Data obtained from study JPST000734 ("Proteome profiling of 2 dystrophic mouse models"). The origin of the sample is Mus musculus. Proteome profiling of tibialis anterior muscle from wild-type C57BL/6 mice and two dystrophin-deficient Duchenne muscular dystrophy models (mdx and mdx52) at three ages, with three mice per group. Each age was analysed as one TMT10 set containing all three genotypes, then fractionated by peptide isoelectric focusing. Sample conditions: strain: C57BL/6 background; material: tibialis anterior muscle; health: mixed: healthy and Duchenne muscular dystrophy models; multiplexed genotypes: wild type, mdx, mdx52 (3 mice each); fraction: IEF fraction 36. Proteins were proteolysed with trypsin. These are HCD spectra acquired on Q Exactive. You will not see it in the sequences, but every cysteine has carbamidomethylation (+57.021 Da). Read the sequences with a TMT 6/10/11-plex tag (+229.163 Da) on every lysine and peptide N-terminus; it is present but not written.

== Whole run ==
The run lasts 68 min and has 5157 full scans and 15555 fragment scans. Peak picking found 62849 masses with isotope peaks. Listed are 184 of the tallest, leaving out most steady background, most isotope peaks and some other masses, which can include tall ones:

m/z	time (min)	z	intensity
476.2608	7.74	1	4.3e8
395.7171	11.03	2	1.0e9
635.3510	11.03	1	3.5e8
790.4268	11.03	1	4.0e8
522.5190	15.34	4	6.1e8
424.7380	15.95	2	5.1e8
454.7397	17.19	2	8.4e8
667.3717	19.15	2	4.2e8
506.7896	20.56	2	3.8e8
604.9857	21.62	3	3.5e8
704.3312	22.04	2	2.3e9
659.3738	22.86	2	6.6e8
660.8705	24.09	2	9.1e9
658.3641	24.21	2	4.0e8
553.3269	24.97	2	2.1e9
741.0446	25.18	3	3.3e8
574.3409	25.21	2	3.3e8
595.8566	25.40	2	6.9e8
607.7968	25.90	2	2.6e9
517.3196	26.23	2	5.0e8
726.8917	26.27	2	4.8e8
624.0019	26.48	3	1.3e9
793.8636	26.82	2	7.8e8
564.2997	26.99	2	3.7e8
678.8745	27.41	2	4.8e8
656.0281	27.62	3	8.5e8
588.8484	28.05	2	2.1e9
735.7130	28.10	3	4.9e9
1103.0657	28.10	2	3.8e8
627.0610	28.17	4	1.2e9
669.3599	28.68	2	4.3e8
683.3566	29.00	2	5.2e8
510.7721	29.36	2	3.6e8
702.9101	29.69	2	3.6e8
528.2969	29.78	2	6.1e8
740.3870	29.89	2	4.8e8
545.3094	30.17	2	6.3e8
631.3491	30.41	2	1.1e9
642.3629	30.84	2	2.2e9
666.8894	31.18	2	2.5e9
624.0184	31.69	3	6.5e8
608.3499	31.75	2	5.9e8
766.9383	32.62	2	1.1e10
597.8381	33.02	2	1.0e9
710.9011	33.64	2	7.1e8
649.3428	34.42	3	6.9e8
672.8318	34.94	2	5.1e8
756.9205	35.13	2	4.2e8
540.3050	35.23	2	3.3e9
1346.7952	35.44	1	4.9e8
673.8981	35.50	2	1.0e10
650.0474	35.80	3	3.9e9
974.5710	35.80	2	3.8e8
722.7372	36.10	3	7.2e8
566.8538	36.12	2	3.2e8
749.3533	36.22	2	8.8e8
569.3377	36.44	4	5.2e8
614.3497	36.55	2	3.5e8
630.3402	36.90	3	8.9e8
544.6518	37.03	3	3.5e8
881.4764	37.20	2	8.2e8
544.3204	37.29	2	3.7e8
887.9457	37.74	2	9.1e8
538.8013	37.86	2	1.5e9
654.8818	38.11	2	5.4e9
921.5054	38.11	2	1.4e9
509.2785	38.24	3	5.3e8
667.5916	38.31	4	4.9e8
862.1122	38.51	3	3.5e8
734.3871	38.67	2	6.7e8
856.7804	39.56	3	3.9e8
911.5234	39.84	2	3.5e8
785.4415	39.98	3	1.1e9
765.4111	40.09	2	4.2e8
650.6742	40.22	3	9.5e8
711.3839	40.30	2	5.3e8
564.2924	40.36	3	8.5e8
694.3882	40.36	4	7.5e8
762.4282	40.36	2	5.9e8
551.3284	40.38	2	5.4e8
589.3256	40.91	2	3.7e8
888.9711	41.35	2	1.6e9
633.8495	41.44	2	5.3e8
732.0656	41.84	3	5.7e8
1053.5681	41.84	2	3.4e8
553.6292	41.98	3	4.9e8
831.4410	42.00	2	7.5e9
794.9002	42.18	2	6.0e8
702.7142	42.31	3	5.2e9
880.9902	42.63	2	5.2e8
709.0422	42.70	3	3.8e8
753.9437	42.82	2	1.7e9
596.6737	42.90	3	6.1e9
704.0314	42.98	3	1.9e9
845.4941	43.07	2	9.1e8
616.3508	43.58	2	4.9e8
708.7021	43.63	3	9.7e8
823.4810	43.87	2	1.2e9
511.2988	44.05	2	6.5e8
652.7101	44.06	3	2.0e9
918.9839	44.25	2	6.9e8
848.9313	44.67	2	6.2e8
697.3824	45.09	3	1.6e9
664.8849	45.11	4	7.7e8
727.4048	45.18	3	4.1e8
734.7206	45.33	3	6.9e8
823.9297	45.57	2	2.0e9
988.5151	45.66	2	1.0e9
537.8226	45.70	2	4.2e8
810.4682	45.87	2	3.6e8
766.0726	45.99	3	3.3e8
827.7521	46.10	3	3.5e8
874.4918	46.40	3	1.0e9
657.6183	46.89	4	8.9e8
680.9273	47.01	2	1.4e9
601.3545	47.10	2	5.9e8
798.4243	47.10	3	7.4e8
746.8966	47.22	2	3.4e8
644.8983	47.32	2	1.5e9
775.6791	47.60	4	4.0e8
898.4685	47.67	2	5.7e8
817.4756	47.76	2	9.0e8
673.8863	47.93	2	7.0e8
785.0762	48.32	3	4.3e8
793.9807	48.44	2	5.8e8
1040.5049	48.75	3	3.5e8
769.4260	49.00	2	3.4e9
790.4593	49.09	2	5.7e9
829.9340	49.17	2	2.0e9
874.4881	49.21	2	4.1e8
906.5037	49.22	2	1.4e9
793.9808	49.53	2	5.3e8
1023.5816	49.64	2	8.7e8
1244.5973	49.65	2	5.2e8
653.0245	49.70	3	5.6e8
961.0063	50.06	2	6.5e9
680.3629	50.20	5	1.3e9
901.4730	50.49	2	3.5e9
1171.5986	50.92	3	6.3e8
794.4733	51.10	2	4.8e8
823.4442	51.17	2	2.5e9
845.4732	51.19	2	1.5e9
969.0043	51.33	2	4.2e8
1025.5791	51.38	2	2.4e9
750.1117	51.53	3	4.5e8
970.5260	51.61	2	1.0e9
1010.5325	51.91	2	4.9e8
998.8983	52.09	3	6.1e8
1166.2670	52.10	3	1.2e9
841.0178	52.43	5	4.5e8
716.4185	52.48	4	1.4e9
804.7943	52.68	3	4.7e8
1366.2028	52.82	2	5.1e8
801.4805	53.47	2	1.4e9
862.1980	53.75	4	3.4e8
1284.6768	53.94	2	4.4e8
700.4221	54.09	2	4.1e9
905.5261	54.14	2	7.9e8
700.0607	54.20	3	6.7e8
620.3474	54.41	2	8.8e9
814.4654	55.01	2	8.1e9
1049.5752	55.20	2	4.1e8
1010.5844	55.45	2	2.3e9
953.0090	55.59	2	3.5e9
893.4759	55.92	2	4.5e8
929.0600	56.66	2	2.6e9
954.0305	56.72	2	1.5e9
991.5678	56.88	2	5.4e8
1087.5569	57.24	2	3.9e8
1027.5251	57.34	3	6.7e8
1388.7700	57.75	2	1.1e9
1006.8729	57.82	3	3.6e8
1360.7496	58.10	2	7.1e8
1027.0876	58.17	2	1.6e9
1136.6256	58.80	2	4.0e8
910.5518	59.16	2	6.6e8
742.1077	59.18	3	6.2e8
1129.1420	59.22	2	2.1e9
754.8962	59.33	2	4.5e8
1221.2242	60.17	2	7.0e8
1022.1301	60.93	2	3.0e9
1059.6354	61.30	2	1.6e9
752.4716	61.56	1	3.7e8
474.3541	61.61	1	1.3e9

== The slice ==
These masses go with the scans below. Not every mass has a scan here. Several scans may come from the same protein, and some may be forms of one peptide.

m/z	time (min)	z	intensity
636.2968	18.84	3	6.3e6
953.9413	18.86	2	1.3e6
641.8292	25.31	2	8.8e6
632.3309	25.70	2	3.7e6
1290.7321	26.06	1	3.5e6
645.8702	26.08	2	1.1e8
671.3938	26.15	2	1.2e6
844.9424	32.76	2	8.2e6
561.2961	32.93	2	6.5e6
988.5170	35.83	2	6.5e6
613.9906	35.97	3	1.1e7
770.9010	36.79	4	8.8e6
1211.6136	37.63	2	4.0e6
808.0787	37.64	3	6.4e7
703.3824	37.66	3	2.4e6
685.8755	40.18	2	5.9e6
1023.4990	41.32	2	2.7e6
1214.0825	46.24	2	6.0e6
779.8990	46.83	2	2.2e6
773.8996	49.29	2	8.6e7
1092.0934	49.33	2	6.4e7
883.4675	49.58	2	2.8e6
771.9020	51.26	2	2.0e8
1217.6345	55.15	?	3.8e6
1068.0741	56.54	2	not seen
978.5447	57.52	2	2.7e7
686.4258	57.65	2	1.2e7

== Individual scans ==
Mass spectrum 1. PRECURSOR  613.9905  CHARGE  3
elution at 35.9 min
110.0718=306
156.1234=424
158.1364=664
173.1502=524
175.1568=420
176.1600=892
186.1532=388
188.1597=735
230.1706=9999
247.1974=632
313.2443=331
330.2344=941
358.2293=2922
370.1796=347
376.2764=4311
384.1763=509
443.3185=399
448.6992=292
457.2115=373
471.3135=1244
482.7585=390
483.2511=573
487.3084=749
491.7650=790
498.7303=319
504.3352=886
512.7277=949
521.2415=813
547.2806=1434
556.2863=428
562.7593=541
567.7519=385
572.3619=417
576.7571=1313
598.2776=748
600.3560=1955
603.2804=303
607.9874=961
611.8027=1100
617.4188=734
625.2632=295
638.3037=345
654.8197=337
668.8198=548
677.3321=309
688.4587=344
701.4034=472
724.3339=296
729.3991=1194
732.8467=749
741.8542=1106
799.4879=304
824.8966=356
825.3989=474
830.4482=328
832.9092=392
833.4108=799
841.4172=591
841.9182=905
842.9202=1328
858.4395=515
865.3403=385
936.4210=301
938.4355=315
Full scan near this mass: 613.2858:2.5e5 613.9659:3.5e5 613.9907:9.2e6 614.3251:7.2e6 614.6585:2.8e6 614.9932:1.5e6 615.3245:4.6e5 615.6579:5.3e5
Ions assigned: none
Call: no peptide assigned

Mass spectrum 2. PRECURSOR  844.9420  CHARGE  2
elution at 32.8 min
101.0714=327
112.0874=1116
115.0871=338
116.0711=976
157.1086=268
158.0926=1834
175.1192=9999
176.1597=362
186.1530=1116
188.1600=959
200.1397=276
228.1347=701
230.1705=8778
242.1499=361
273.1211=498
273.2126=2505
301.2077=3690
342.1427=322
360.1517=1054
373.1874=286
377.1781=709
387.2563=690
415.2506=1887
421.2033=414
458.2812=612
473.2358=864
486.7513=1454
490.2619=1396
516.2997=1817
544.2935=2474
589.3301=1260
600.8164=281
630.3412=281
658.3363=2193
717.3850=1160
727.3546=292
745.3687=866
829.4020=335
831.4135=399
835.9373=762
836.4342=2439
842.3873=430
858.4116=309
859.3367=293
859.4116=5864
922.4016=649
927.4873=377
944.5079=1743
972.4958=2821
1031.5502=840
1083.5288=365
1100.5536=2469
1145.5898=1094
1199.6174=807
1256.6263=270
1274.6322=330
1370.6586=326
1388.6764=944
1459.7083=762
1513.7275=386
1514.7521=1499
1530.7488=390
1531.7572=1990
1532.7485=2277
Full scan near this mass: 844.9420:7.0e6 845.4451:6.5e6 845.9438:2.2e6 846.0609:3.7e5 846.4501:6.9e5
Ions assigned:
- 175.12: y1+
- 377.18: y3+
- 490.26: y4+
- 589.33: y5+
- 717.39: y6+
- 944.51: y8+
- 1031.55: y9+
- 1145.59: y10+
- 1274.63: y11+
- 1388.68: y12+
- 301.21: b1+
- 415.25: b2+
- 544.29: b3+
- 658.34: b4+
- 745.37: b5+
- 859.41: b6+
- 972.50: b7+
- 1100.55: b8+
- 1199.62: b9+
- 1514.75: b12+
- 157.11: y1-H2O+
- 158.09: y1-NH3+
- 273.12: y2-NH3+
- 360.15: y3-NH3+
- 473.24: y4-NH3+
- 927.49: y8-NH3+
- 1256.63: y11-H2O+
- 1370.66: y12-H2O+
- 727.35: b5-H2O+
- 842.39: b6-NH3+
- 1083.53: b8-NH3+
- 273.21: a1+
- 387.26: a2+
- 516.30: a3+
- 630.34: a4+
- 831.41: a6+
- 835.94: parent-H2O++
- 836.43: parent-NH3++
- 200.14: int. NI-CO
- 228.13: int. NI
- 242.15: int. IQ
- 101.07: immonium Q
- 112.09: immonium R-NH3
- 230.17: intact tag
Call: ANENSNIQVLSDR 99%

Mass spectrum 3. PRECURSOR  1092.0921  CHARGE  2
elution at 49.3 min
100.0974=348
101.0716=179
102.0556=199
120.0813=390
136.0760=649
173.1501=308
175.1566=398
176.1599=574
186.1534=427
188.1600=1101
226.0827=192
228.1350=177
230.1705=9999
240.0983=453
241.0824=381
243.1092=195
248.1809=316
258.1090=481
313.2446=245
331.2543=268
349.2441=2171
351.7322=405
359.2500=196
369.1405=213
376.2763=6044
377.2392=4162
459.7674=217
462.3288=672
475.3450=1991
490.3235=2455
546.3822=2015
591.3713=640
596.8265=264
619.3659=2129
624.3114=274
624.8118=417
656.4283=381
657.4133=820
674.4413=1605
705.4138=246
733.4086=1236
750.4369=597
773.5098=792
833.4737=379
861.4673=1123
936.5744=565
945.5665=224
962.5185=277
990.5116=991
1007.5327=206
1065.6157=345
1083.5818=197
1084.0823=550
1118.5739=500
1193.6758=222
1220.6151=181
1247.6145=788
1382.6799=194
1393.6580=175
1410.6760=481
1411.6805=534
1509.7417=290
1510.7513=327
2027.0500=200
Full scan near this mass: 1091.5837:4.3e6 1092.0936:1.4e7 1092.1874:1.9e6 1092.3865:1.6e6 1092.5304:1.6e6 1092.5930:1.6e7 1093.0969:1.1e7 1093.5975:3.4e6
Ions assigned:
- 376.28: y1+
- 475.35: y2+
- 546.38: y3+
- 674.44: y4+
- 773.51: y5+
- 936.57: y6+
- 1065.62: y7+
- 1193.68: y8+
- 377.24: b1+
- 490.32: b2+
- 619.37: b3+
- 733.41: b4+
- 861.47: b5+
- 990.51: b6+
- 1118.57: b7+
- 1247.61: b8+
- 1410.68: b9+
- 1509.74: b10+
- 359.25: y1-NH3+
- 656.43: y4-H2O+
- 657.41: y4-NH3+
- 1393.66: b9-NH3+
- 349.24: a1+
- 462.33: a2+
- 591.37: a3+
- 705.41: a4+
- 833.47: a5+
- 962.52: a6+
- 1382.68: a9+
- 1083.58: parent-NH3++
- 228.14: int. VQ
- 240.10: int. QE-H2O
- 243.11: int. NQ
- 258.11: int. QE
- 101.07: immonium Q
- 102.06: immonium E
- 120.08: immonium F
- 136.08: immonium Y
- 230.17: intact tag
- 1411.68: b9+ isotope
- 1510.75: b10+ isotope
Call: FLENQEQEYVQAVK 99%

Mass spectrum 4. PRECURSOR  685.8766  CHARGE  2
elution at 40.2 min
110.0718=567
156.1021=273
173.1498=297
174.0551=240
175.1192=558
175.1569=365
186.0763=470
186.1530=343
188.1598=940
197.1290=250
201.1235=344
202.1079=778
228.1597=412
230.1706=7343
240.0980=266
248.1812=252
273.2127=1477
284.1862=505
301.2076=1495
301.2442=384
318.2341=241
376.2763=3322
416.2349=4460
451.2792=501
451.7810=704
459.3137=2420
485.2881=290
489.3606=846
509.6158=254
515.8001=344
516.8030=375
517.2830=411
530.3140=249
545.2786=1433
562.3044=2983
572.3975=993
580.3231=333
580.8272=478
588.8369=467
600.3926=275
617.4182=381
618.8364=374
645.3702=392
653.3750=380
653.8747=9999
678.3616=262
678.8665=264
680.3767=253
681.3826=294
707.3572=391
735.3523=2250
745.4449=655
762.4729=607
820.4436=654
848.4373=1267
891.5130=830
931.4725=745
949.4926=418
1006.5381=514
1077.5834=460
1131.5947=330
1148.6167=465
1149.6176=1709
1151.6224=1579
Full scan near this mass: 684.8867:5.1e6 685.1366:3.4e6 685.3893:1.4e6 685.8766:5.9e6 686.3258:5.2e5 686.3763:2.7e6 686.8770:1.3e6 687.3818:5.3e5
Ions assigned:
- 376.28: y1+
- 301.21: b1+
- 416.23: b2+
- 545.28: b3+
- 735.35: b4+
- 848.44: b5+
- 459.31: y2-CH4SO+
- 572.40: y3-CH4SO+
- 762.47: y4-CH4SO+
- 891.51: y5-CH4SO+
- 1006.54: y6-CH4SO+
- 931.47: b6-CH4SO+
- 273.21: a1+
- 517.28: a3+
- 707.36: a4+
- 820.44: a5+
- 653.87: parent-CH4SO++
- 230.17: intact tag
Call: ADEW(kyn)LM(ox)K 90%

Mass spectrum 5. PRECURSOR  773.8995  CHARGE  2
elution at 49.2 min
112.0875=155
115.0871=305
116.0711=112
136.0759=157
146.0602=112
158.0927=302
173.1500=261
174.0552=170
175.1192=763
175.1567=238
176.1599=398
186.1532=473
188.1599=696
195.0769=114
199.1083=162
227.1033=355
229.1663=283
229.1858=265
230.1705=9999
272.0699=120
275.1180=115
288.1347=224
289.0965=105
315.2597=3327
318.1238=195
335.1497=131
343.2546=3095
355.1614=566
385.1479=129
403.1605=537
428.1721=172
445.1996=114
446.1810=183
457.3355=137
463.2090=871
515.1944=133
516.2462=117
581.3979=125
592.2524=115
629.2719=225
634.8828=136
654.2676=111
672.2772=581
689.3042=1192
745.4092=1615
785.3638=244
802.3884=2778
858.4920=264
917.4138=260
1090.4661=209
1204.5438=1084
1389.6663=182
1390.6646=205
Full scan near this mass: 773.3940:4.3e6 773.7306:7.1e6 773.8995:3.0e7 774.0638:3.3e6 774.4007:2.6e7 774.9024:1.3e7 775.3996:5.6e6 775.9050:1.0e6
Ions assigned:
- 175.12: y1+
- 335.15: y2+
- 463.21: y3+
- 592.25: y4+
- 689.30: y5+
- 802.39: y6+
- 917.41: y7+
- 1204.54: y9+
- 343.25: b1+
- 745.41: b4+
- 858.49: b5+
- 158.09: y1-NH3+
- 318.12: y2-NH3+
- 445.20: y3-H2O+
- 446.18: y3-NH3+
- 672.28: y5-NH3+
- 785.36: y6-NH3+
- 1090.47: y8-NH3+
- 315.26: a1+
- 199.11: int. PE-CO
- 227.10: int. PE
- 288.13: int. PW(kyn)
- 289.10: int. QC
- 355.16: int. PEQ
- 403.16: int. PW(kyn)D
- 515.19: int. PEQC
- 516.25: int. PW(kyn)DI
- 112.09: immonium R-NH3
- 230.17: intact tag
Call: LPW(kyn)DIPEQCR 90%

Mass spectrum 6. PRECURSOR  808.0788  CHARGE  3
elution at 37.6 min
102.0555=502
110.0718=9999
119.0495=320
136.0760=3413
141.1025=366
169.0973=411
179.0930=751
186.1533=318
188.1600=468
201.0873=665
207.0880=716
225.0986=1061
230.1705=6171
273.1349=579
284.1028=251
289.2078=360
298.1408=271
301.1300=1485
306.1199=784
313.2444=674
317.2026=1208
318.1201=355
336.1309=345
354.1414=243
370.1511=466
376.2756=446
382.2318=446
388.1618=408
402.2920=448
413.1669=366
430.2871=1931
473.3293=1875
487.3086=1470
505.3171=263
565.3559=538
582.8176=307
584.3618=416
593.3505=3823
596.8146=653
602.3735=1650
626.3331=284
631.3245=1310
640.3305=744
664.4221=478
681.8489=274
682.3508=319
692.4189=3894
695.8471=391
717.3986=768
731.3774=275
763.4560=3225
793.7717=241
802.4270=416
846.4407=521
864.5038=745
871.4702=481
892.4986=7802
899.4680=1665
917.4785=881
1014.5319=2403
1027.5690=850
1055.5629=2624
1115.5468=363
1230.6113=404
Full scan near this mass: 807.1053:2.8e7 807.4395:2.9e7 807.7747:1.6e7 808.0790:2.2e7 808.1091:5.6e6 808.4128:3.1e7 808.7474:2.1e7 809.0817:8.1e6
Ions assigned:
- 473.33: y2+
- 602.37: y3+
- 717.40: y4+
- 846.44: y5+
- 917.48: y6+
- 1014.53: y7+
- 1230.61: y9+
- 317.20: b1+
- 430.29: b2+
- 593.35: b3+
- 692.42: b4+
- 763.46: b5+
- 892.50: b6+
- 1055.56: b7+
- 596.81: b8++
- 640.33: b9++
- 584.36: y3-H2O+
- 899.47: y6-H2O+
- 631.32: b9-H2O++
- 695.85: b10-H2O++
- 289.21: a1+
- 402.29: a2+
- 565.36: a3+
- 664.42: a4+
- 864.50: a6+
- 1027.57: a7+
- 141.10: int. PA-CO
- 169.10: int. PA
- 201.09: int. AE
- 207.09: int. HS-H2O
- 225.10: int. HS
- 273.13: int. YH-CO
- 298.14: int. EPA
- 301.13: int. YH
- 336.13: int. HSE-H2O
- 354.14: int. HSE
- 370.15: int. YHS-H2O
- 388.16: int. YHS
- 413.17: int. PAED
- 487.31: int. EK
- 731.38: int. EDEK
- 102.06: immonium E
- 110.07: immonium H
- 136.08: immonium Y
- 230.17: intact tag
Call: SLYVAEYHSEPAEDEKP 99%

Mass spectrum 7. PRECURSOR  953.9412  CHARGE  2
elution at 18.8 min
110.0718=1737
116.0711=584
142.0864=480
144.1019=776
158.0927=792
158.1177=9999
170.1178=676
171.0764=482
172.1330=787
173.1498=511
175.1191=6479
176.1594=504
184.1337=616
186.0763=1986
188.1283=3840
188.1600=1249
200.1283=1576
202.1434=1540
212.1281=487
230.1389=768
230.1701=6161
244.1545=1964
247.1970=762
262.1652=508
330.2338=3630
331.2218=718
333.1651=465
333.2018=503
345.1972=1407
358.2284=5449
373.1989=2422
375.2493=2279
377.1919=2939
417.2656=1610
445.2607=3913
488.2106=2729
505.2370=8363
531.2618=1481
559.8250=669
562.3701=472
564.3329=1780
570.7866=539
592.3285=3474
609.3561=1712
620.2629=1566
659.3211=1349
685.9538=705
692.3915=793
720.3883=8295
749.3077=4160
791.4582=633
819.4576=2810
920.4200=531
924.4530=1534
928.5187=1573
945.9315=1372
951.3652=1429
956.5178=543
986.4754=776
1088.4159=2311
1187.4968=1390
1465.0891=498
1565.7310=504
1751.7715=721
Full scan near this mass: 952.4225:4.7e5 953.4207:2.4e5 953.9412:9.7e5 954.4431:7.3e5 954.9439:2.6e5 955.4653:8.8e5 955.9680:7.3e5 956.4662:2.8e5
Ions assigned:
- 175.12: y1+
- 505.24: y4+
- 620.26: y5+
- 749.31: y6+
- 951.37: y8+
- 1088.42: y9+
- 1187.50: y10+
- 358.23: b1+
- 445.26: b2+
- 592.33: b3+
- 720.39: b4+
- 819.46: b5+
- 956.52: b6+
- 158.09: y1-NH3+
- 488.21: y4-NH3+
- 570.79: b8-H2O++
- 330.23: a1+
- 417.27: a2+
- 564.33: a3+
- 692.39: a4+
- 791.46: a5+
- 928.52: a6+
- 110.07: immonium H
- 230.17: intact tag
Call: QSFQVHSDEDNSER 99%

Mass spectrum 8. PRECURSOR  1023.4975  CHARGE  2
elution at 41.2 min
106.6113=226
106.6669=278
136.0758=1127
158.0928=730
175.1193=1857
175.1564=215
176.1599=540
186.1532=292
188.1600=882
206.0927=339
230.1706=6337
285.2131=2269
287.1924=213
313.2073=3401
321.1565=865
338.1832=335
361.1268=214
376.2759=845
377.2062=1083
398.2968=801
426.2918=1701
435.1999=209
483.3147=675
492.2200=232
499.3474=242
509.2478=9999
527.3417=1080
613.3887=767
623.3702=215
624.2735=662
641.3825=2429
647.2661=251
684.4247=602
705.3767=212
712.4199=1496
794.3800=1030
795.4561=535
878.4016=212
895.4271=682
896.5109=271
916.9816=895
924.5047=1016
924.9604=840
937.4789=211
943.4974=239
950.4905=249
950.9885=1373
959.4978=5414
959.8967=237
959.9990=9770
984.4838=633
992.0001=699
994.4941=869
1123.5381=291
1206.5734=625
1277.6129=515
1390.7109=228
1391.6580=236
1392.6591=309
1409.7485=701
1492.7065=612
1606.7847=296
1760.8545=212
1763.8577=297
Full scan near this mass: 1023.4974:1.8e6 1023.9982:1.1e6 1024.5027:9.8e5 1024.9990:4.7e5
Ions assigned:
- 175.12: y1+
- 338.18: y2+
- 509.25: y4+
- 624.27: y5+
- 794.38: y7+
- 895.43: y8+
- 994.49: y9+
- 1123.54: y10+
- 377.21: b1+
- 705.38: b4+
- 158.09: y1-NH3+
- 321.16: y2-NH3+
- 435.20: y3-NH3+
- 492.22: y4-NH3+
- 878.40: y8-NH3+
- 1206.57: y11-CH4SO+
- 1277.61: y12-CH4SO+
- 1391.66: y13-CH4SO+
- 1492.71: y14-CH4SO+
- 426.29: b2-CH4SO+
- 527.34: b3-CH4SO+
- 641.38: b4-CH4SO+
- 712.42: b5-CH4SO+
- 136.08: immonium Y
- 230.17: intact tag
- 1392.66: y13-CH4SO+ isotope
Call: M(ox)LTNAM(ox)EVTGLDGNYR 99%

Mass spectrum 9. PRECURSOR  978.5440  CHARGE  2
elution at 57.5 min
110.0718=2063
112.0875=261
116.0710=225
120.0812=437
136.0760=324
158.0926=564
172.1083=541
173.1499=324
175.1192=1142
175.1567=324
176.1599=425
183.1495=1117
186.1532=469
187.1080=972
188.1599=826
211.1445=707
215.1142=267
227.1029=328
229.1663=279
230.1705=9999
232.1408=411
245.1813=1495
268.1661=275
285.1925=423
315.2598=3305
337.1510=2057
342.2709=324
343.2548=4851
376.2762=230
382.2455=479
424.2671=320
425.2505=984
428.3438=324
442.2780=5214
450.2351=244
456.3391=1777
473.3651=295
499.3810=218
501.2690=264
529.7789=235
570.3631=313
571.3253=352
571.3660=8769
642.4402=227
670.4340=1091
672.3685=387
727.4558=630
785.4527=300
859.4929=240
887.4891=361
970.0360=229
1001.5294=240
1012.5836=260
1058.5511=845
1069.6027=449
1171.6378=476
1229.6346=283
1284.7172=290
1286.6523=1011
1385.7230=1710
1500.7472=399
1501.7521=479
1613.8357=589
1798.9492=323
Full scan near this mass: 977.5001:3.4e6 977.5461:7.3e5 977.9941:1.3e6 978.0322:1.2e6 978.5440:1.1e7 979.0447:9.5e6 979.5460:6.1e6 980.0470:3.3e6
Ions assigned:
- 175.12: y1+
- 232.14: y2+
- 442.28: y4+
- 571.33: y5+
- 672.37: y6+
- 785.45: y7+
- 1012.58: y10+
- 1069.60: y11+
- 1229.63: y12+
- 1286.65: y13+
- 1385.72: y14+
- 1500.75: y15+
- 1613.84: y16+
- 343.25: b1+
- 456.34: b2+
- 571.37: b3+
- 670.43: b4+
- 727.46: b5+
- 887.49: b6+
- 1001.53: b8+
- 1058.55: b9+
- 1171.64: b10+
- 1284.72: b11+
- 158.09: y1-NH3+
- 215.11: y2-NH3+
- 424.27: y4-H2O+
- 425.25: y4-NH3+
- 315.26: a1+
- 428.34: a2+
- 642.44: a4+
- 859.49: a6+
- 970.04: parent-NH3++
- 183.15: int. PL-CO
- 211.14: int. PL
- 227.10: int. EP
- 268.17: int. PLG
- 112.09: immonium R-NH3
- 230.17: intact tag
- 1501.75: y15+ isotope
Call: ILDVGCGGGLLTEPLGR 99%

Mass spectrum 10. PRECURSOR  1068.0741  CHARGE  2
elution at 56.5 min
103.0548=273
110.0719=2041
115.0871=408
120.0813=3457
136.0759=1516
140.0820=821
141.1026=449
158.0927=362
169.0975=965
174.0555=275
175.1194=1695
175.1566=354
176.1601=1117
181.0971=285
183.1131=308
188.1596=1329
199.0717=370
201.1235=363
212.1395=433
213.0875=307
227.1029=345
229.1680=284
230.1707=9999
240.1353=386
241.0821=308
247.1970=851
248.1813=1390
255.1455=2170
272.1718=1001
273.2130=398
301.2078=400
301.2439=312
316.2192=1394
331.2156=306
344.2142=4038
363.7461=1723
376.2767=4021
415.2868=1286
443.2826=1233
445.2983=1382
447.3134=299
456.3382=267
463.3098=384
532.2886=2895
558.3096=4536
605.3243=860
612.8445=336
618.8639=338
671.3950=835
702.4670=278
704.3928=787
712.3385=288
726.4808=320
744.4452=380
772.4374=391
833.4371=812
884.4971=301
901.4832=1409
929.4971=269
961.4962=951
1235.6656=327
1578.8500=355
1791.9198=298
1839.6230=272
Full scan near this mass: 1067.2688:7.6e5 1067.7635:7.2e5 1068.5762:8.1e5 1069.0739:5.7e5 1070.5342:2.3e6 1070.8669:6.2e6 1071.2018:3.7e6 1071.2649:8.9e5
Ions assigned:
- 175.12: y1+
- 272.17: y2+
- 532.29: y4+
- 744.45: y6+
- 1791.92: y15+
- 344.21: b1+
- 443.28: b2+
- 558.31: b3+
- 671.40: b4+
- 772.44: b5+
- 901.48: b6+
- 158.09: y1-NH3+
- 255.15: y2-NH3+
- 316.22: a1+
- 415.29: a2+
- 120.08: immonium F
- 136.08: immonium Y
- 230.17: intact tag
Call: NVDLTEFQTNLVPYPR 99%

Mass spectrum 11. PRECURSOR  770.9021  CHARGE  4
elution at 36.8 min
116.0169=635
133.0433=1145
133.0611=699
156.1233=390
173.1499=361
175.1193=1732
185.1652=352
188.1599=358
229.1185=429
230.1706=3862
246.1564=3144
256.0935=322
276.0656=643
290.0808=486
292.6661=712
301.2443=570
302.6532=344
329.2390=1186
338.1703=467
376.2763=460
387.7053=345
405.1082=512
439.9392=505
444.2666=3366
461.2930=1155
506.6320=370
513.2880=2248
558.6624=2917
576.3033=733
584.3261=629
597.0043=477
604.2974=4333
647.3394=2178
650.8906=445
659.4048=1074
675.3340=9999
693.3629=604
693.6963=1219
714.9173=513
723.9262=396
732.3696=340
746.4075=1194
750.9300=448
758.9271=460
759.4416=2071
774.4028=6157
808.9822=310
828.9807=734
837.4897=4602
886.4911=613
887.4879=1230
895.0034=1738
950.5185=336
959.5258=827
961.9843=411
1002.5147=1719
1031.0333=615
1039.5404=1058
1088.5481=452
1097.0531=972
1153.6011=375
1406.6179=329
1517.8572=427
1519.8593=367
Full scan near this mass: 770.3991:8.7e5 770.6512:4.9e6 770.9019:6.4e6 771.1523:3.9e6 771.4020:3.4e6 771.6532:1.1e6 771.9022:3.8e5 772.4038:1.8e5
Ions assigned:
- 175.12: y1+
- 246.16: y2+
- 659.40: y7++
- 439.94: y7+++
- 723.93: y8++
- 759.44: y9++
- 506.63: y9+++
- 808.98: y10++
- 837.49: y11++
- 558.66: y11+++
- 895.00: y12++
- 597.00: y12+++
- 959.53: y13++
- 1039.54: y14++
- 693.36: y14+++
- 1097.05: y15++
- 1153.60: y16++
- 329.24: b1+
- 444.27: b2+
- 604.30: b3+
- 675.33: b4+
- 774.40: b5+
- 887.49: b6+
- 1002.51: b7+
- 1406.62: b10+
- 650.89: y7-NH3++
- 714.92: y8-H2O++
- 750.93: y9-NH3++
- 828.98: y11-NH3++
- 886.49: y12-NH3++
- 950.52: y13-H2O++
- 1031.03: y14-NH3++
- 1088.55: y15-NH3++
- 301.24: a1+
- 576.30: a3+
- 647.34: a4+
- 746.41: a5+
- 229.12: int. LD
- 276.07: int. DC
- 290.08: int. CE
- 405.11: int. DCE
- 133.04: immonium C(cam)
- 230.17: intact tag
- 693.70: y14+++ isotope
Call: VDCAVLDCEDGVAENKKNEAR picked at isotope +1 99%

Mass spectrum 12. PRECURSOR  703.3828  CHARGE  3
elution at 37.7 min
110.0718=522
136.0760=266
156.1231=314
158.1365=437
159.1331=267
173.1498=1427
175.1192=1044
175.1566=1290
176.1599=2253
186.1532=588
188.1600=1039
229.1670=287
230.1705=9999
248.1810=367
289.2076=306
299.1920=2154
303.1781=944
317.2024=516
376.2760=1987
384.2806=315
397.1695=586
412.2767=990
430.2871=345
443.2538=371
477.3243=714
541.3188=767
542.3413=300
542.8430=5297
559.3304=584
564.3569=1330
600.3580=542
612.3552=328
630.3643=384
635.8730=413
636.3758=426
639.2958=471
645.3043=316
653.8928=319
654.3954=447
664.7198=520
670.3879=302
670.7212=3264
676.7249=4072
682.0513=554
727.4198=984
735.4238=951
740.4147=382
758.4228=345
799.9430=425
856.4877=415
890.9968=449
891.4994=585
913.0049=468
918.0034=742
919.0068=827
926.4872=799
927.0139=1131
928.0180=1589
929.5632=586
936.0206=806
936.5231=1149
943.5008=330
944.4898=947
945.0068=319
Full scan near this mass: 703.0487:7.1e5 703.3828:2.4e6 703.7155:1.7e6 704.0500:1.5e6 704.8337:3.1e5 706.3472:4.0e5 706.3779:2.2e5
Ions assigned:
- 376.28: y1+
- 477.32: y2+
- 564.36: y3+
- 727.42: y4+
- 542.84: y5++
- 600.36: y6++
- 635.87: y7++
- 735.42: y9++
- 799.94: y10++
- 856.49: y11++
- 397.17: b1+
- 639.30: b3+
- 412.28: b2-H3PO4+
- 541.32: b3-H3PO4+
- 612.36: b4-H3PO4+
- 740.41: b5-H3PO4+
- 926.49: b7-H3PO4+
- 670.72: parent-H3PO4+++
- 136.08: immonium Y
- 230.17: intact tag
- 636.38: y7++ isotope
Call: S(ph)LEAQADKYSTK 95%

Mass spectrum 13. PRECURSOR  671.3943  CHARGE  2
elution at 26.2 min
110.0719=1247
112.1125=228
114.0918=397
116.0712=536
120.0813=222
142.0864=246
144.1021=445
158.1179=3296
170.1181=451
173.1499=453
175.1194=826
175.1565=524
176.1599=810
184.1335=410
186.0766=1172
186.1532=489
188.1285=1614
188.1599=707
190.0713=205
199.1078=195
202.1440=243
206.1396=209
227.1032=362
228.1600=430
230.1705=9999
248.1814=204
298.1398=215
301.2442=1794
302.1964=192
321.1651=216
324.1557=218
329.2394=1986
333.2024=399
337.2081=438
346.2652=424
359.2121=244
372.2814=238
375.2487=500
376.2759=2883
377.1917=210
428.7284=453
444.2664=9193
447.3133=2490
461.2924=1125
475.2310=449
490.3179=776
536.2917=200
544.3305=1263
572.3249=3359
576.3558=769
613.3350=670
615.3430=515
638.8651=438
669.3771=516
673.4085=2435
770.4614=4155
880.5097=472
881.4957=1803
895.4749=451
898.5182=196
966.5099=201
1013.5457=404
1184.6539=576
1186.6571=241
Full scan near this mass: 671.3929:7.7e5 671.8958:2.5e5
Ions assigned:
- 376.28: y1+
- 447.31: y2+
- 576.36: y3+
- 673.41: y4+
- 337.21: y4++
- 770.46: y5+
- 898.52: y6+
- 1013.55: y7+
- 329.24: b1+
- 444.27: b2+
- 572.32: b3+
- 669.38: b4+
- 895.47: b6+
- 966.51: b7+
- 880.51: y6-H2O+
- 881.50: y6-NH3+
- 301.24: a1+
- 544.33: a3+
- 199.11: int. PE-CO
- 227.10: int. PE
- 298.14: int. PEA
- 324.16: int. PPE
- 230.17: intact tag
Call: VDQPPEAK 99%

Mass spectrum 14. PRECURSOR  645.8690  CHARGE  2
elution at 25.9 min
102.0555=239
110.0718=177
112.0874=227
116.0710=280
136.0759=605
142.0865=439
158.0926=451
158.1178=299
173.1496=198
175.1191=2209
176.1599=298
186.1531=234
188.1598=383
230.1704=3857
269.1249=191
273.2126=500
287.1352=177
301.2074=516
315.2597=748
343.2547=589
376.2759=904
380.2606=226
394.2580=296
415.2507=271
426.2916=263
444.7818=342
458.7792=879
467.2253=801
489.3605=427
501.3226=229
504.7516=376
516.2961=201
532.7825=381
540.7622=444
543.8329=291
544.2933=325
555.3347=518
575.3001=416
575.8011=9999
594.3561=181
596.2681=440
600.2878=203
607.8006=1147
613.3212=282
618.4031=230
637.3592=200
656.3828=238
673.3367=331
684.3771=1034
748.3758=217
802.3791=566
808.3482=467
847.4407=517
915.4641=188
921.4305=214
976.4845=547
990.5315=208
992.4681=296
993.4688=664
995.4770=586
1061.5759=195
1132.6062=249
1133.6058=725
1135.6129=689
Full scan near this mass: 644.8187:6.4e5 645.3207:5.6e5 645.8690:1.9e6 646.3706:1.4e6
Ions assigned:
- 376.28: y1+
- 489.36: y2+
- 618.40: y3+
- 990.53: y6+
- 301.21: b1+
- 415.25: b2+
- 544.29: b3+
- 673.34: b4+
- 802.38: b5+
- 915.46: b6+
- 273.21: a1+
- 516.30: a3+
- 637.36: parent-NH3++
- 102.06: immonium E
- 230.17: intact tag
Call: ANEEELK 90%

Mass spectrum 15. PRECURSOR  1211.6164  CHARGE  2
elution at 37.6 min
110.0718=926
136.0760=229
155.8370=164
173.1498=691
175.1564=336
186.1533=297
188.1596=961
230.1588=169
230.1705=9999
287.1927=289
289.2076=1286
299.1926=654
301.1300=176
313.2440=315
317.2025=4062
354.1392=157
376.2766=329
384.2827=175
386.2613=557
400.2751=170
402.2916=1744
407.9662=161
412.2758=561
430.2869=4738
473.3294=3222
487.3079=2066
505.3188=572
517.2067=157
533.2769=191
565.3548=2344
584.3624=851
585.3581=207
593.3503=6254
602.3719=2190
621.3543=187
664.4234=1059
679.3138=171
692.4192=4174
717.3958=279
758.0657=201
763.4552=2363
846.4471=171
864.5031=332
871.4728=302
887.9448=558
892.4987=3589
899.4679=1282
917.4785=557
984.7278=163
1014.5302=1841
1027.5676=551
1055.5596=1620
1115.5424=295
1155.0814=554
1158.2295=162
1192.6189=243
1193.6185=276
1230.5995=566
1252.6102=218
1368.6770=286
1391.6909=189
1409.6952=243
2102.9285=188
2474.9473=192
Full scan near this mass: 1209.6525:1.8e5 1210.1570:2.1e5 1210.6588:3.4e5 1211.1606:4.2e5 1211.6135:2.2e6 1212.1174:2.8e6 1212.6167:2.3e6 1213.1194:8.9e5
Same neutral mass as scan 6, at another charge and at about the same time. Recurring here: that scan's b7+, y2+, y3+, y4+, y5+, y6+, y7+ and y9+.
Ions assigned:
- 473.33: y2+
- 602.37: y3+
- 717.40: y4+
- 846.45: y5+
- 917.48: y6+
- 1014.53: y7+
- 1230.60: y9+
- 317.20: b1+
- 430.29: b2+
- 593.35: b3+
- 692.42: b4+
- 763.46: b5+
- 892.50: b6+
- 1055.56: b7+
- 1192.62: b8+
- 584.36: y3-H2O+
- 899.47: y6-H2O+
- 412.28: b2-H2O+
- 289.21: a1+
- 402.29: a2+
- 565.35: a3+
- 664.42: a4+
- 864.50: a6+
- 1027.57: a7+
- 301.13: int. YH
- 354.14: int. HSE
- 487.31: int. EK
- 517.21: int. EYHS
- 110.07: immonium H
- 136.08: immonium Y
- 230.17: intact tag
- 1193.62: b8+ isotope
Call: SLYVAEYHSEPAEDEKP 99%

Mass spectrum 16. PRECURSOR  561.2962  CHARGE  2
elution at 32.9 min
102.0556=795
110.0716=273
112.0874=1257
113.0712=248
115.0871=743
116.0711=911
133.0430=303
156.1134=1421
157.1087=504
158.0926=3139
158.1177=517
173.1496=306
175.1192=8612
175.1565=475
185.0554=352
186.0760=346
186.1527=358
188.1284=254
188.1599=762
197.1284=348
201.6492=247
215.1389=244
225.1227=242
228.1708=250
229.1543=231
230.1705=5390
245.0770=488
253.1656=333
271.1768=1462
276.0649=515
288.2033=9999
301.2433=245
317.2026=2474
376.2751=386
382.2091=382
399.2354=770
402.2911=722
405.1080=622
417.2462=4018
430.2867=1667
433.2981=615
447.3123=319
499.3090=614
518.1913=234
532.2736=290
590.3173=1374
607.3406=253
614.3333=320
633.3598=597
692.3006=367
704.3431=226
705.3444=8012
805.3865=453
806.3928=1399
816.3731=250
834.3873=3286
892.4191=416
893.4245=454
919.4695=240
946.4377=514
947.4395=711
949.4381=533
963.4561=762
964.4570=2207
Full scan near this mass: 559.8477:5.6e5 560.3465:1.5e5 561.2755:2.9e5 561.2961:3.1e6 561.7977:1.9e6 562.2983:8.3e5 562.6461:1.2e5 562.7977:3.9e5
Ions assigned:
- 175.12: y1+
- 288.20: y2+
- 417.25: y3+
- 532.27: y4+
- 692.30: y5+
- 805.39: y6+
- 317.20: b1+
- 430.29: b2+
- 590.32: b3+
- 705.34: b4+
- 834.39: b5+
- 157.11: y1-H2O+
- 158.09: y1-NH3+
- 271.18: y2-NH3+
- 399.24: y3-H2O+
- 816.37: b5-H2O+
- 402.29: a2+
- 806.39: a5+
- 245.08: int. DE
- 276.06: int. CD
- 405.11: int. CDE
- 518.19: int. LCDE
- 102.06: immonium E
- 112.09: immonium R-NH3
- 133.04: immonium C(cam)
- 230.17: intact tag
Call: SLCDELR 99%

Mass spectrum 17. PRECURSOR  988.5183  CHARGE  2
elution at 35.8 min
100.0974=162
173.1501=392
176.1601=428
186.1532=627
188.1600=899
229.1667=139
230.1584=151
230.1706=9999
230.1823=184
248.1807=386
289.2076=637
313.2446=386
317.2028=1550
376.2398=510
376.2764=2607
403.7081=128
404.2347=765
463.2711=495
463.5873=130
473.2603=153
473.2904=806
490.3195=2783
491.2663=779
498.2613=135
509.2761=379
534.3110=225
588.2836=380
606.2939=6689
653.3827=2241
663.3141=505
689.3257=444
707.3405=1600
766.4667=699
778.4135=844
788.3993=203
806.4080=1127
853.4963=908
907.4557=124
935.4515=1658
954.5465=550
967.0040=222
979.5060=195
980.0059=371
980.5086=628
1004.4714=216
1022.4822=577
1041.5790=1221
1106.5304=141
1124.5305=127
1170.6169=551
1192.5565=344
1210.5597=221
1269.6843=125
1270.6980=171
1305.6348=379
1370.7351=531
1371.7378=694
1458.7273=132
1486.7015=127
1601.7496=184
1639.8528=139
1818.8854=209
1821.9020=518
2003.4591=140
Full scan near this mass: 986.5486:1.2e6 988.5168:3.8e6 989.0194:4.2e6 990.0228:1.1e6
Ions assigned:
- 376.28: y1+
- 490.32: y2+
- 653.38: y3+
- 766.47: y4+
- 853.50: y5+
- 954.55: y6+
- 1041.58: y7+
- 1170.62: y8+
- 1269.68: y9+
- 1370.74: y10+
- 317.20: b1+
- 404.23: b2+
- 491.27: b3+
- 606.29: b4+
- 707.34: b5+
- 806.41: b6+
- 935.45: b7+
- 1022.48: b8+
- 1210.56: b10+
- 1486.70: b12+
- 473.29: y2-NH3+
- 473.26: b3-H2O+
- 588.28: b4-H2O+
- 689.33: b5-H2O+
- 788.40: b6-H2O+
- 1004.47: b8-H2O+
- 1192.56: b10-H2O+
- 1305.63: b11-H2O+
- 289.21: a1+
- 376.24: a2+
- 463.27: a3+
- 778.41: a6+
- 907.46: a7+
- 979.51: parent-H2O++
- 980.01: parent-NH3++
- 230.17: intact tag
- 980.51: parent-NH3++ isotope
- 1270.70: y9+ isotope
- 1371.74: y10+ isotope
Call: SSSN(deam)TVESTSLYNK 99%

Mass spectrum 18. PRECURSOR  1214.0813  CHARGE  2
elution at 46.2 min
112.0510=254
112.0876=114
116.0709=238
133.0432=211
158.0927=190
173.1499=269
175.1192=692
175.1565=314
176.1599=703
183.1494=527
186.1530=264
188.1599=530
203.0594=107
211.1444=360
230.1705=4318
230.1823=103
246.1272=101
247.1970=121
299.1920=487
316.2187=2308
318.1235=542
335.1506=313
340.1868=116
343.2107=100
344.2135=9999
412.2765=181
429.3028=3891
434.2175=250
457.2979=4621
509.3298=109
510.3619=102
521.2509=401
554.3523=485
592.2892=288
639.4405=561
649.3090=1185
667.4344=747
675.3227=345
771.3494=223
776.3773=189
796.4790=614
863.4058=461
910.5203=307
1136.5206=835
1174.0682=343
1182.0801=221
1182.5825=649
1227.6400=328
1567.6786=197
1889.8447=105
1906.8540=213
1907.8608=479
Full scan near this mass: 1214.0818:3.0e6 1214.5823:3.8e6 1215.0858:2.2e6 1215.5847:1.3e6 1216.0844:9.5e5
Ions assigned:
- 175.12: y1+
- 335.15: y2+
- 434.22: y3+
- 521.25: y4+
- 592.29: y5+
- 344.21: b1+
- 457.30: b2+
- 554.35: b3+
- 667.43: b4+
- 796.48: b5+
- 910.52: b6+
- 1227.64: b9+
- 158.09: y1-NH3+
- 318.12: y2-NH3+
- 675.32: y6-CH4SO+
- 776.38: y7-CH4SO+
- 863.41: y8-CH4SO+
- 1136.52: y10-CH4SO+
- 1567.68: y14-CH4SO+
- 1906.85: y17-CH4SO+
- 316.22: a1+
- 429.30: a2+
- 639.44: a4+
- 1182.08: parent-CH4SO++
- 183.15: int. LP-CO
- 211.14: int. LP
- 340.19: int. PIE
- 112.09: immonium R-NH3
- 133.04: immonium C(cam)
- 230.17: intact tag
- 1907.86: y17-CH4SO+ isotope
Call: NLPIENTTDCLSTM(ox)ASVCR 99%

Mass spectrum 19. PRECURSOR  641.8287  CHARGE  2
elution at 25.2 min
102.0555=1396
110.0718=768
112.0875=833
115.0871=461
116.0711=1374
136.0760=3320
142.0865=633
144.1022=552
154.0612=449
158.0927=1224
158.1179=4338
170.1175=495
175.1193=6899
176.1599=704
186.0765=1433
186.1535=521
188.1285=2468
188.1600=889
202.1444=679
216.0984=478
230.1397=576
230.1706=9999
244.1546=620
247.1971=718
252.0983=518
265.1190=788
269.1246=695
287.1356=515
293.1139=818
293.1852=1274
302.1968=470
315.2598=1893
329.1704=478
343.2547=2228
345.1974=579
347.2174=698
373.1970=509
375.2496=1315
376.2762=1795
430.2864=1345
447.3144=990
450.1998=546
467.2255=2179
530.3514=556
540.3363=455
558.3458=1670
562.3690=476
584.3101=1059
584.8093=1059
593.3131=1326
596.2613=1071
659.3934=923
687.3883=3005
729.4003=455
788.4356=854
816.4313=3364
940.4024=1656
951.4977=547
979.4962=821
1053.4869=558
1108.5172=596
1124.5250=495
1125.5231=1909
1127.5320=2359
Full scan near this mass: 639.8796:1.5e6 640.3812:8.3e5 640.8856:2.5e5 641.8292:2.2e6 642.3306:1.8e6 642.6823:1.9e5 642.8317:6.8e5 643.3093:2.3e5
Ions assigned:
- 175.12: y1+
- 467.23: y3+
- 940.40: y7+
- 343.25: b1+
- 430.29: b2+
- 558.35: b3+
- 687.39: b4+
- 816.43: b5+
- 979.50: b6+
- 158.09: y1-NH3+
- 287.14: y2-NH3+
- 450.20: y3-NH3+
- 540.34: b3-H2O+
- 315.26: a1+
- 530.35: a3+
- 659.39: a4+
- 788.44: a5+
- 951.50: a6+
- 102.06: immonium E
- 112.09: immonium R-NH3
- 136.08: immonium Y
- 230.17: intact tag
Call: LSQEEYER 99%

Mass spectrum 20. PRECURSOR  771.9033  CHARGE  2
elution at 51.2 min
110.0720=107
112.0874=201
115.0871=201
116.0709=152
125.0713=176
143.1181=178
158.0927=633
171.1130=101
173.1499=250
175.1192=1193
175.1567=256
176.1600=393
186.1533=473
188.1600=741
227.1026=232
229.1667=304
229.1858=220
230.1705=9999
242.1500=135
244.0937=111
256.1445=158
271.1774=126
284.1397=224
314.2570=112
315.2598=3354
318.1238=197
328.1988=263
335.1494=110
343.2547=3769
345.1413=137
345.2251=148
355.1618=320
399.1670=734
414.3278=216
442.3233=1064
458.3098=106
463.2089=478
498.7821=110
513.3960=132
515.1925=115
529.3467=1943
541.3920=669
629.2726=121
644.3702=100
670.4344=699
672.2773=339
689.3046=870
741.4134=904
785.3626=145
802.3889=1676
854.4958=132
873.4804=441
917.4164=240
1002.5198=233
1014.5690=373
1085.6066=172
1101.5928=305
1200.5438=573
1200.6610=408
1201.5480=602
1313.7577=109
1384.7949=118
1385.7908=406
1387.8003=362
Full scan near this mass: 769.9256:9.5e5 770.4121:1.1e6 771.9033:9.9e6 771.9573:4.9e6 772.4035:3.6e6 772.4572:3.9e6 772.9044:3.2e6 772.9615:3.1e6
Against scan 5, the neutral mass is about 3.99 Da lighter. Recurring here: scan 5's b1+, y1+, y2+, y3+, y5+, y6+ and y7+. Moved by the same mass: that scan's b4+ to 741.41, b5+ to 854.50, y9+ to 1200.54.
Ions assigned:
- 175.12: y1+
- 335.15: y2+
- 463.21: y3+
- 689.30: y5+
- 802.39: y6+
- 917.42: y7+
- 1200.54: y9+
- 343.25: b1+
- 741.41: b4+
- 854.50: b5+
- 158.09: y1-NH3+
- 318.12: y2-NH3+
- 672.28: y5-NH3+
- 785.36: y6-NH3+
- 315.26: a1+
- 355.16: int. PEQ
- 399.17: int. PWD
- 515.19: int. PEQC
- 112.09: immonium R-NH3
- 230.17: intact tag
- 1201.55: y9+ isotope
Call: LPWDIPEQCR 99%
Apparently also in the isolation window: IVVETQDALGLR, charge 2, m/z 771.96; its peaks: y3+ 345.23, b2+ 442.32, y4+ 458.31, y5+ 529.35, b3+ 541.39, y6+ 644.37, b4+ 670.43, y8+ 873.48, y9+ 1002.52, b7+ 1014.57, b8+ 1085.61, y10+ 1101.59, y11+ 1200.66

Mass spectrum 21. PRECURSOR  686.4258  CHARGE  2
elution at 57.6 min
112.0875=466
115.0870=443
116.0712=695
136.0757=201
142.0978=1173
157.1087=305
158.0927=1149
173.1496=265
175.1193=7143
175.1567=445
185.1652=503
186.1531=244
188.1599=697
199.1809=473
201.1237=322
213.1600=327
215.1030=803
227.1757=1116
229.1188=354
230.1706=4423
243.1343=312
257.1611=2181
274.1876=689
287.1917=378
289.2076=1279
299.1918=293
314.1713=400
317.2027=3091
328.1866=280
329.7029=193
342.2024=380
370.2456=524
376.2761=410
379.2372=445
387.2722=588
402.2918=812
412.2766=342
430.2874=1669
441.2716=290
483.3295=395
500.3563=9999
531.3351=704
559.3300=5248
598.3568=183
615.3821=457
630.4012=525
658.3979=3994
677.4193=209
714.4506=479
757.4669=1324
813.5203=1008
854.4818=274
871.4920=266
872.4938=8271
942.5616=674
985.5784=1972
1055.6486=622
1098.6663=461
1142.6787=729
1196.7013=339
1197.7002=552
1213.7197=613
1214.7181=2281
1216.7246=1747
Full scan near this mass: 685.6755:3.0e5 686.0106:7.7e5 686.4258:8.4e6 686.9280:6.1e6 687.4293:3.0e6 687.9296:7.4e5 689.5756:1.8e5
Ions assigned:
- 175.12: y1+
- 274.19: y2+
- 387.27: y3+
- 500.36: y4+
- 615.38: y5+
- 714.45: y6+
- 813.52: y7+
- 942.56: y8+
- 1055.65: y9+
- 317.20: b1+
- 430.29: b2+
- 559.33: b3+
- 658.40: b4+
- 757.47: b5+
- 872.49: b6+
- 985.58: b7+
- 1098.67: b8+
- 157.11: y1-H2O+
- 158.09: y1-NH3+
- 257.16: y2-NH3+
- 370.25: y3-NH3+
- 483.33: y4-NH3+
- 598.36: y5-NH3+
- 299.19: y5-H2O++
- 412.28: b2-H2O+
- 854.48: b6-H2O+
- 289.21: a1+
- 402.29: a2+
- 531.34: a3+
- 630.40: a4+
- 677.42: parent-H2O++
- 185.17: int. LV-CO
- 199.18: int. LL-CO
- 201.12: int. EV-CO
- 213.16: int. LV
- 215.10: int. VD
- 227.18: int. LL
- 229.12: int. EV
- 243.13: int. LE
- 314.17: int. VVD
- 328.19: int. EVV
- 342.20: int. LEV
- 441.27: int. LEVV
- 112.09: immonium R-NH3
- 230.17: intact tag
Call: SLEVVDLLVR 99%

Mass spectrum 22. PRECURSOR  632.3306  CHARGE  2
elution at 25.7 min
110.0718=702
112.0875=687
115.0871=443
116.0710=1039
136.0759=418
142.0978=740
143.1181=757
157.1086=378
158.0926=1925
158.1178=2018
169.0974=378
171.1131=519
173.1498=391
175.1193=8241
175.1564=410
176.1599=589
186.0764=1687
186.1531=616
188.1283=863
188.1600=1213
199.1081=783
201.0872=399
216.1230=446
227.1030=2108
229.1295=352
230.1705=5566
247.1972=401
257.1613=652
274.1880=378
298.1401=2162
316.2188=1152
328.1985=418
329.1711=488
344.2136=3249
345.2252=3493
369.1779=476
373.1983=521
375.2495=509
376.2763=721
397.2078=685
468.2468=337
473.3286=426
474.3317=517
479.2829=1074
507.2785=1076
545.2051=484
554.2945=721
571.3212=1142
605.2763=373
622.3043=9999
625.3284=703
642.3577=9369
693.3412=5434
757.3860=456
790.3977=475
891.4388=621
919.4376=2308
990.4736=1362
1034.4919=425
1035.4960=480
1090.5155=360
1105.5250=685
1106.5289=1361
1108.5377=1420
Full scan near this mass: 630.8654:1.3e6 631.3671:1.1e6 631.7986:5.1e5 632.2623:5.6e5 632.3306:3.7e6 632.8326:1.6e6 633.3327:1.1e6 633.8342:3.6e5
Ions assigned:
- 175.12: y1+
- 274.19: y2+
- 345.23: y3+
- 571.32: y5+
- 642.36: y6+
- 757.39: y7+
- 344.21: b1+
- 507.28: b2+
- 622.30: b3+
- 693.34: b4+
- 790.40: b5+
- 919.44: b6+
- 990.47: b7+
- 157.11: y1-H2O+
- 158.09: y1-NH3+
- 257.16: y2-NH3+
- 328.20: y3-NH3+
- 554.29: y5-NH3+
- 625.33: y6-NH3+
- 605.28: b3-NH3+
- 316.22: a1+
- 479.28: a2+
- 891.44: a6+
- 143.12: int. AV-CO
- 169.10: int. AP
- 171.11: int. AV
- 199.11: int. PE-CO
- 201.09: int. EA
- 227.10: int. PE
- 298.14: int. APE
- 369.18: int. APEA
- 397.21: int. PEAV
- 112.09: immonium R-NH3
- 136.08: immonium Y
- 230.17: intact tag
Call: NYDAPEAVR 99%

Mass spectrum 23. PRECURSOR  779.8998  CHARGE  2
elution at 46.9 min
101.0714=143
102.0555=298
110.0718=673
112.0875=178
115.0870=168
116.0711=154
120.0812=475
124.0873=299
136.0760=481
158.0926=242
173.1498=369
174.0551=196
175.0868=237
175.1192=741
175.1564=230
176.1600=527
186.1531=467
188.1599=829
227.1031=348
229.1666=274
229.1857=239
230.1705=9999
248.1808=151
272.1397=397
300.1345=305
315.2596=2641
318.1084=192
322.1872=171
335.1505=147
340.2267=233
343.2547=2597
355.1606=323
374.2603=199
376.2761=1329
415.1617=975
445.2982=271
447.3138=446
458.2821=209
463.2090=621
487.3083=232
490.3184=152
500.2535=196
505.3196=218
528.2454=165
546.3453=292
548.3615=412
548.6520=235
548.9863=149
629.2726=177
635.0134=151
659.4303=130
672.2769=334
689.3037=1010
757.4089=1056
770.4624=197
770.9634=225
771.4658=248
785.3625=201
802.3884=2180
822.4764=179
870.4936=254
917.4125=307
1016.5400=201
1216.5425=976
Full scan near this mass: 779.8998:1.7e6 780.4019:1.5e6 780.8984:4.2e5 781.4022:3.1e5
Ions assigned:
- 175.12: y1+
- 335.15: y2+
- 463.21: y3+
- 689.30: y5+
- 802.39: y6+
- 917.41: y7+
- 1216.54: y9+
- 343.25: b1+
- 757.41: b4+
- 870.49: b5+
- 158.09: y1-NH3+
- 672.28: y5-NH3+
- 785.36: y6-NH3+
- 315.26: a1+
- 355.16: int. PEQ
- 415.16: int. PW(ox)D
- 528.25: int. PW(ox)DI
- 101.07: immonium Q
- 102.06: immonium E
- 112.09: immonium R-NH3
- 230.17: intact tag
Call: LPW(ox)DIPEQCR 45% or LP(ox)WDIPEQCR 25%
Localization is not certain.

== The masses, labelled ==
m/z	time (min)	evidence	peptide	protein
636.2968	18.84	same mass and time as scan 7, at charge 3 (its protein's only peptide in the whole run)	QSFQVHSDEDNSER	Lyrm9 (rests on one peptide)
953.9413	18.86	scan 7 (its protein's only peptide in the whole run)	QSFQVHSDEDNSER	Lyrm9 (rests on one peptide)
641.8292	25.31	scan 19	LSQEEYER	Mia3
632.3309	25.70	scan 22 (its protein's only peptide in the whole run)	NYDAPEAVR	Pla2g6 (rests on one peptide)
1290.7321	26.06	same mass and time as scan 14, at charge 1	ANEEELK	Psmd6
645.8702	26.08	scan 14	ANEEELK	Psmd6
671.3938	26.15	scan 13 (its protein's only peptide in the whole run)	VDQPPEAK	Hsph1 (rests on one peptide)
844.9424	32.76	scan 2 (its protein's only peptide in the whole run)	ANENSNIQVLSDR	Fip1l1 (rests on one peptide)
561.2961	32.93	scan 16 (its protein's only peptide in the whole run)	SLCDELR	Map1s (rests on one peptide)
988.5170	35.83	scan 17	SSSN(deam)TVESTSLYNK	Eprs1
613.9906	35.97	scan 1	unknown	-
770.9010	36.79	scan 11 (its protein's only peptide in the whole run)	VDCAVLDCEDGVAENKKNEAR picked at isotope +1	Clybl (rests on one peptide)
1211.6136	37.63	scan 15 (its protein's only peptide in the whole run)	SLYVAEYHSEPAEDEKP	Ddx6 (rests on one peptide)
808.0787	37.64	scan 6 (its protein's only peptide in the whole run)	SLYVAEYHSEPAEDEKP	Ddx6 (rests on one peptide)
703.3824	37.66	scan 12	S(ph)LEAQADKYSTK	Tpm2
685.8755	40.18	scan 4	ADEW(kyn)LM(ox)K	Myh9 (or a close relative)
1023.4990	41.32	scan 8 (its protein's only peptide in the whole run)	M(ox)LTNAM(ox)EVTGLDGNYR	Mtor (rests on one peptide)
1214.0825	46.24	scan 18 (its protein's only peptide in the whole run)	NLPIENTTDCLSTM(ox)ASVCR	Cyrib (rests on one peptide)
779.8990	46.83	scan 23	LPW(ox)DIPEQCR (only a guess)	Cpt1b, if the peptide is right
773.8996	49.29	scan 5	LPW(kyn)DIPEQCR	Cpt1b
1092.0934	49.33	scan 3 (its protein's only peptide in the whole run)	FLENQEQEYVQAVK	Anxa1 (rests on one peptide)
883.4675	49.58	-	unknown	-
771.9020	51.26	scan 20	LPWDIPEQCR	Cpt1b
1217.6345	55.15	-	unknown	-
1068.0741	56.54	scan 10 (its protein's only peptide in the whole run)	NVDLTEFQTNLVPYPR	Tuba4a (or a close relative) (rests on one peptide)
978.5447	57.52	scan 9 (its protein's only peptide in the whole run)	ILDVGCGGGLLTEPLGR	Coq3 (rests on one peptide)
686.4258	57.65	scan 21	SLEVVDLLVR	Macf1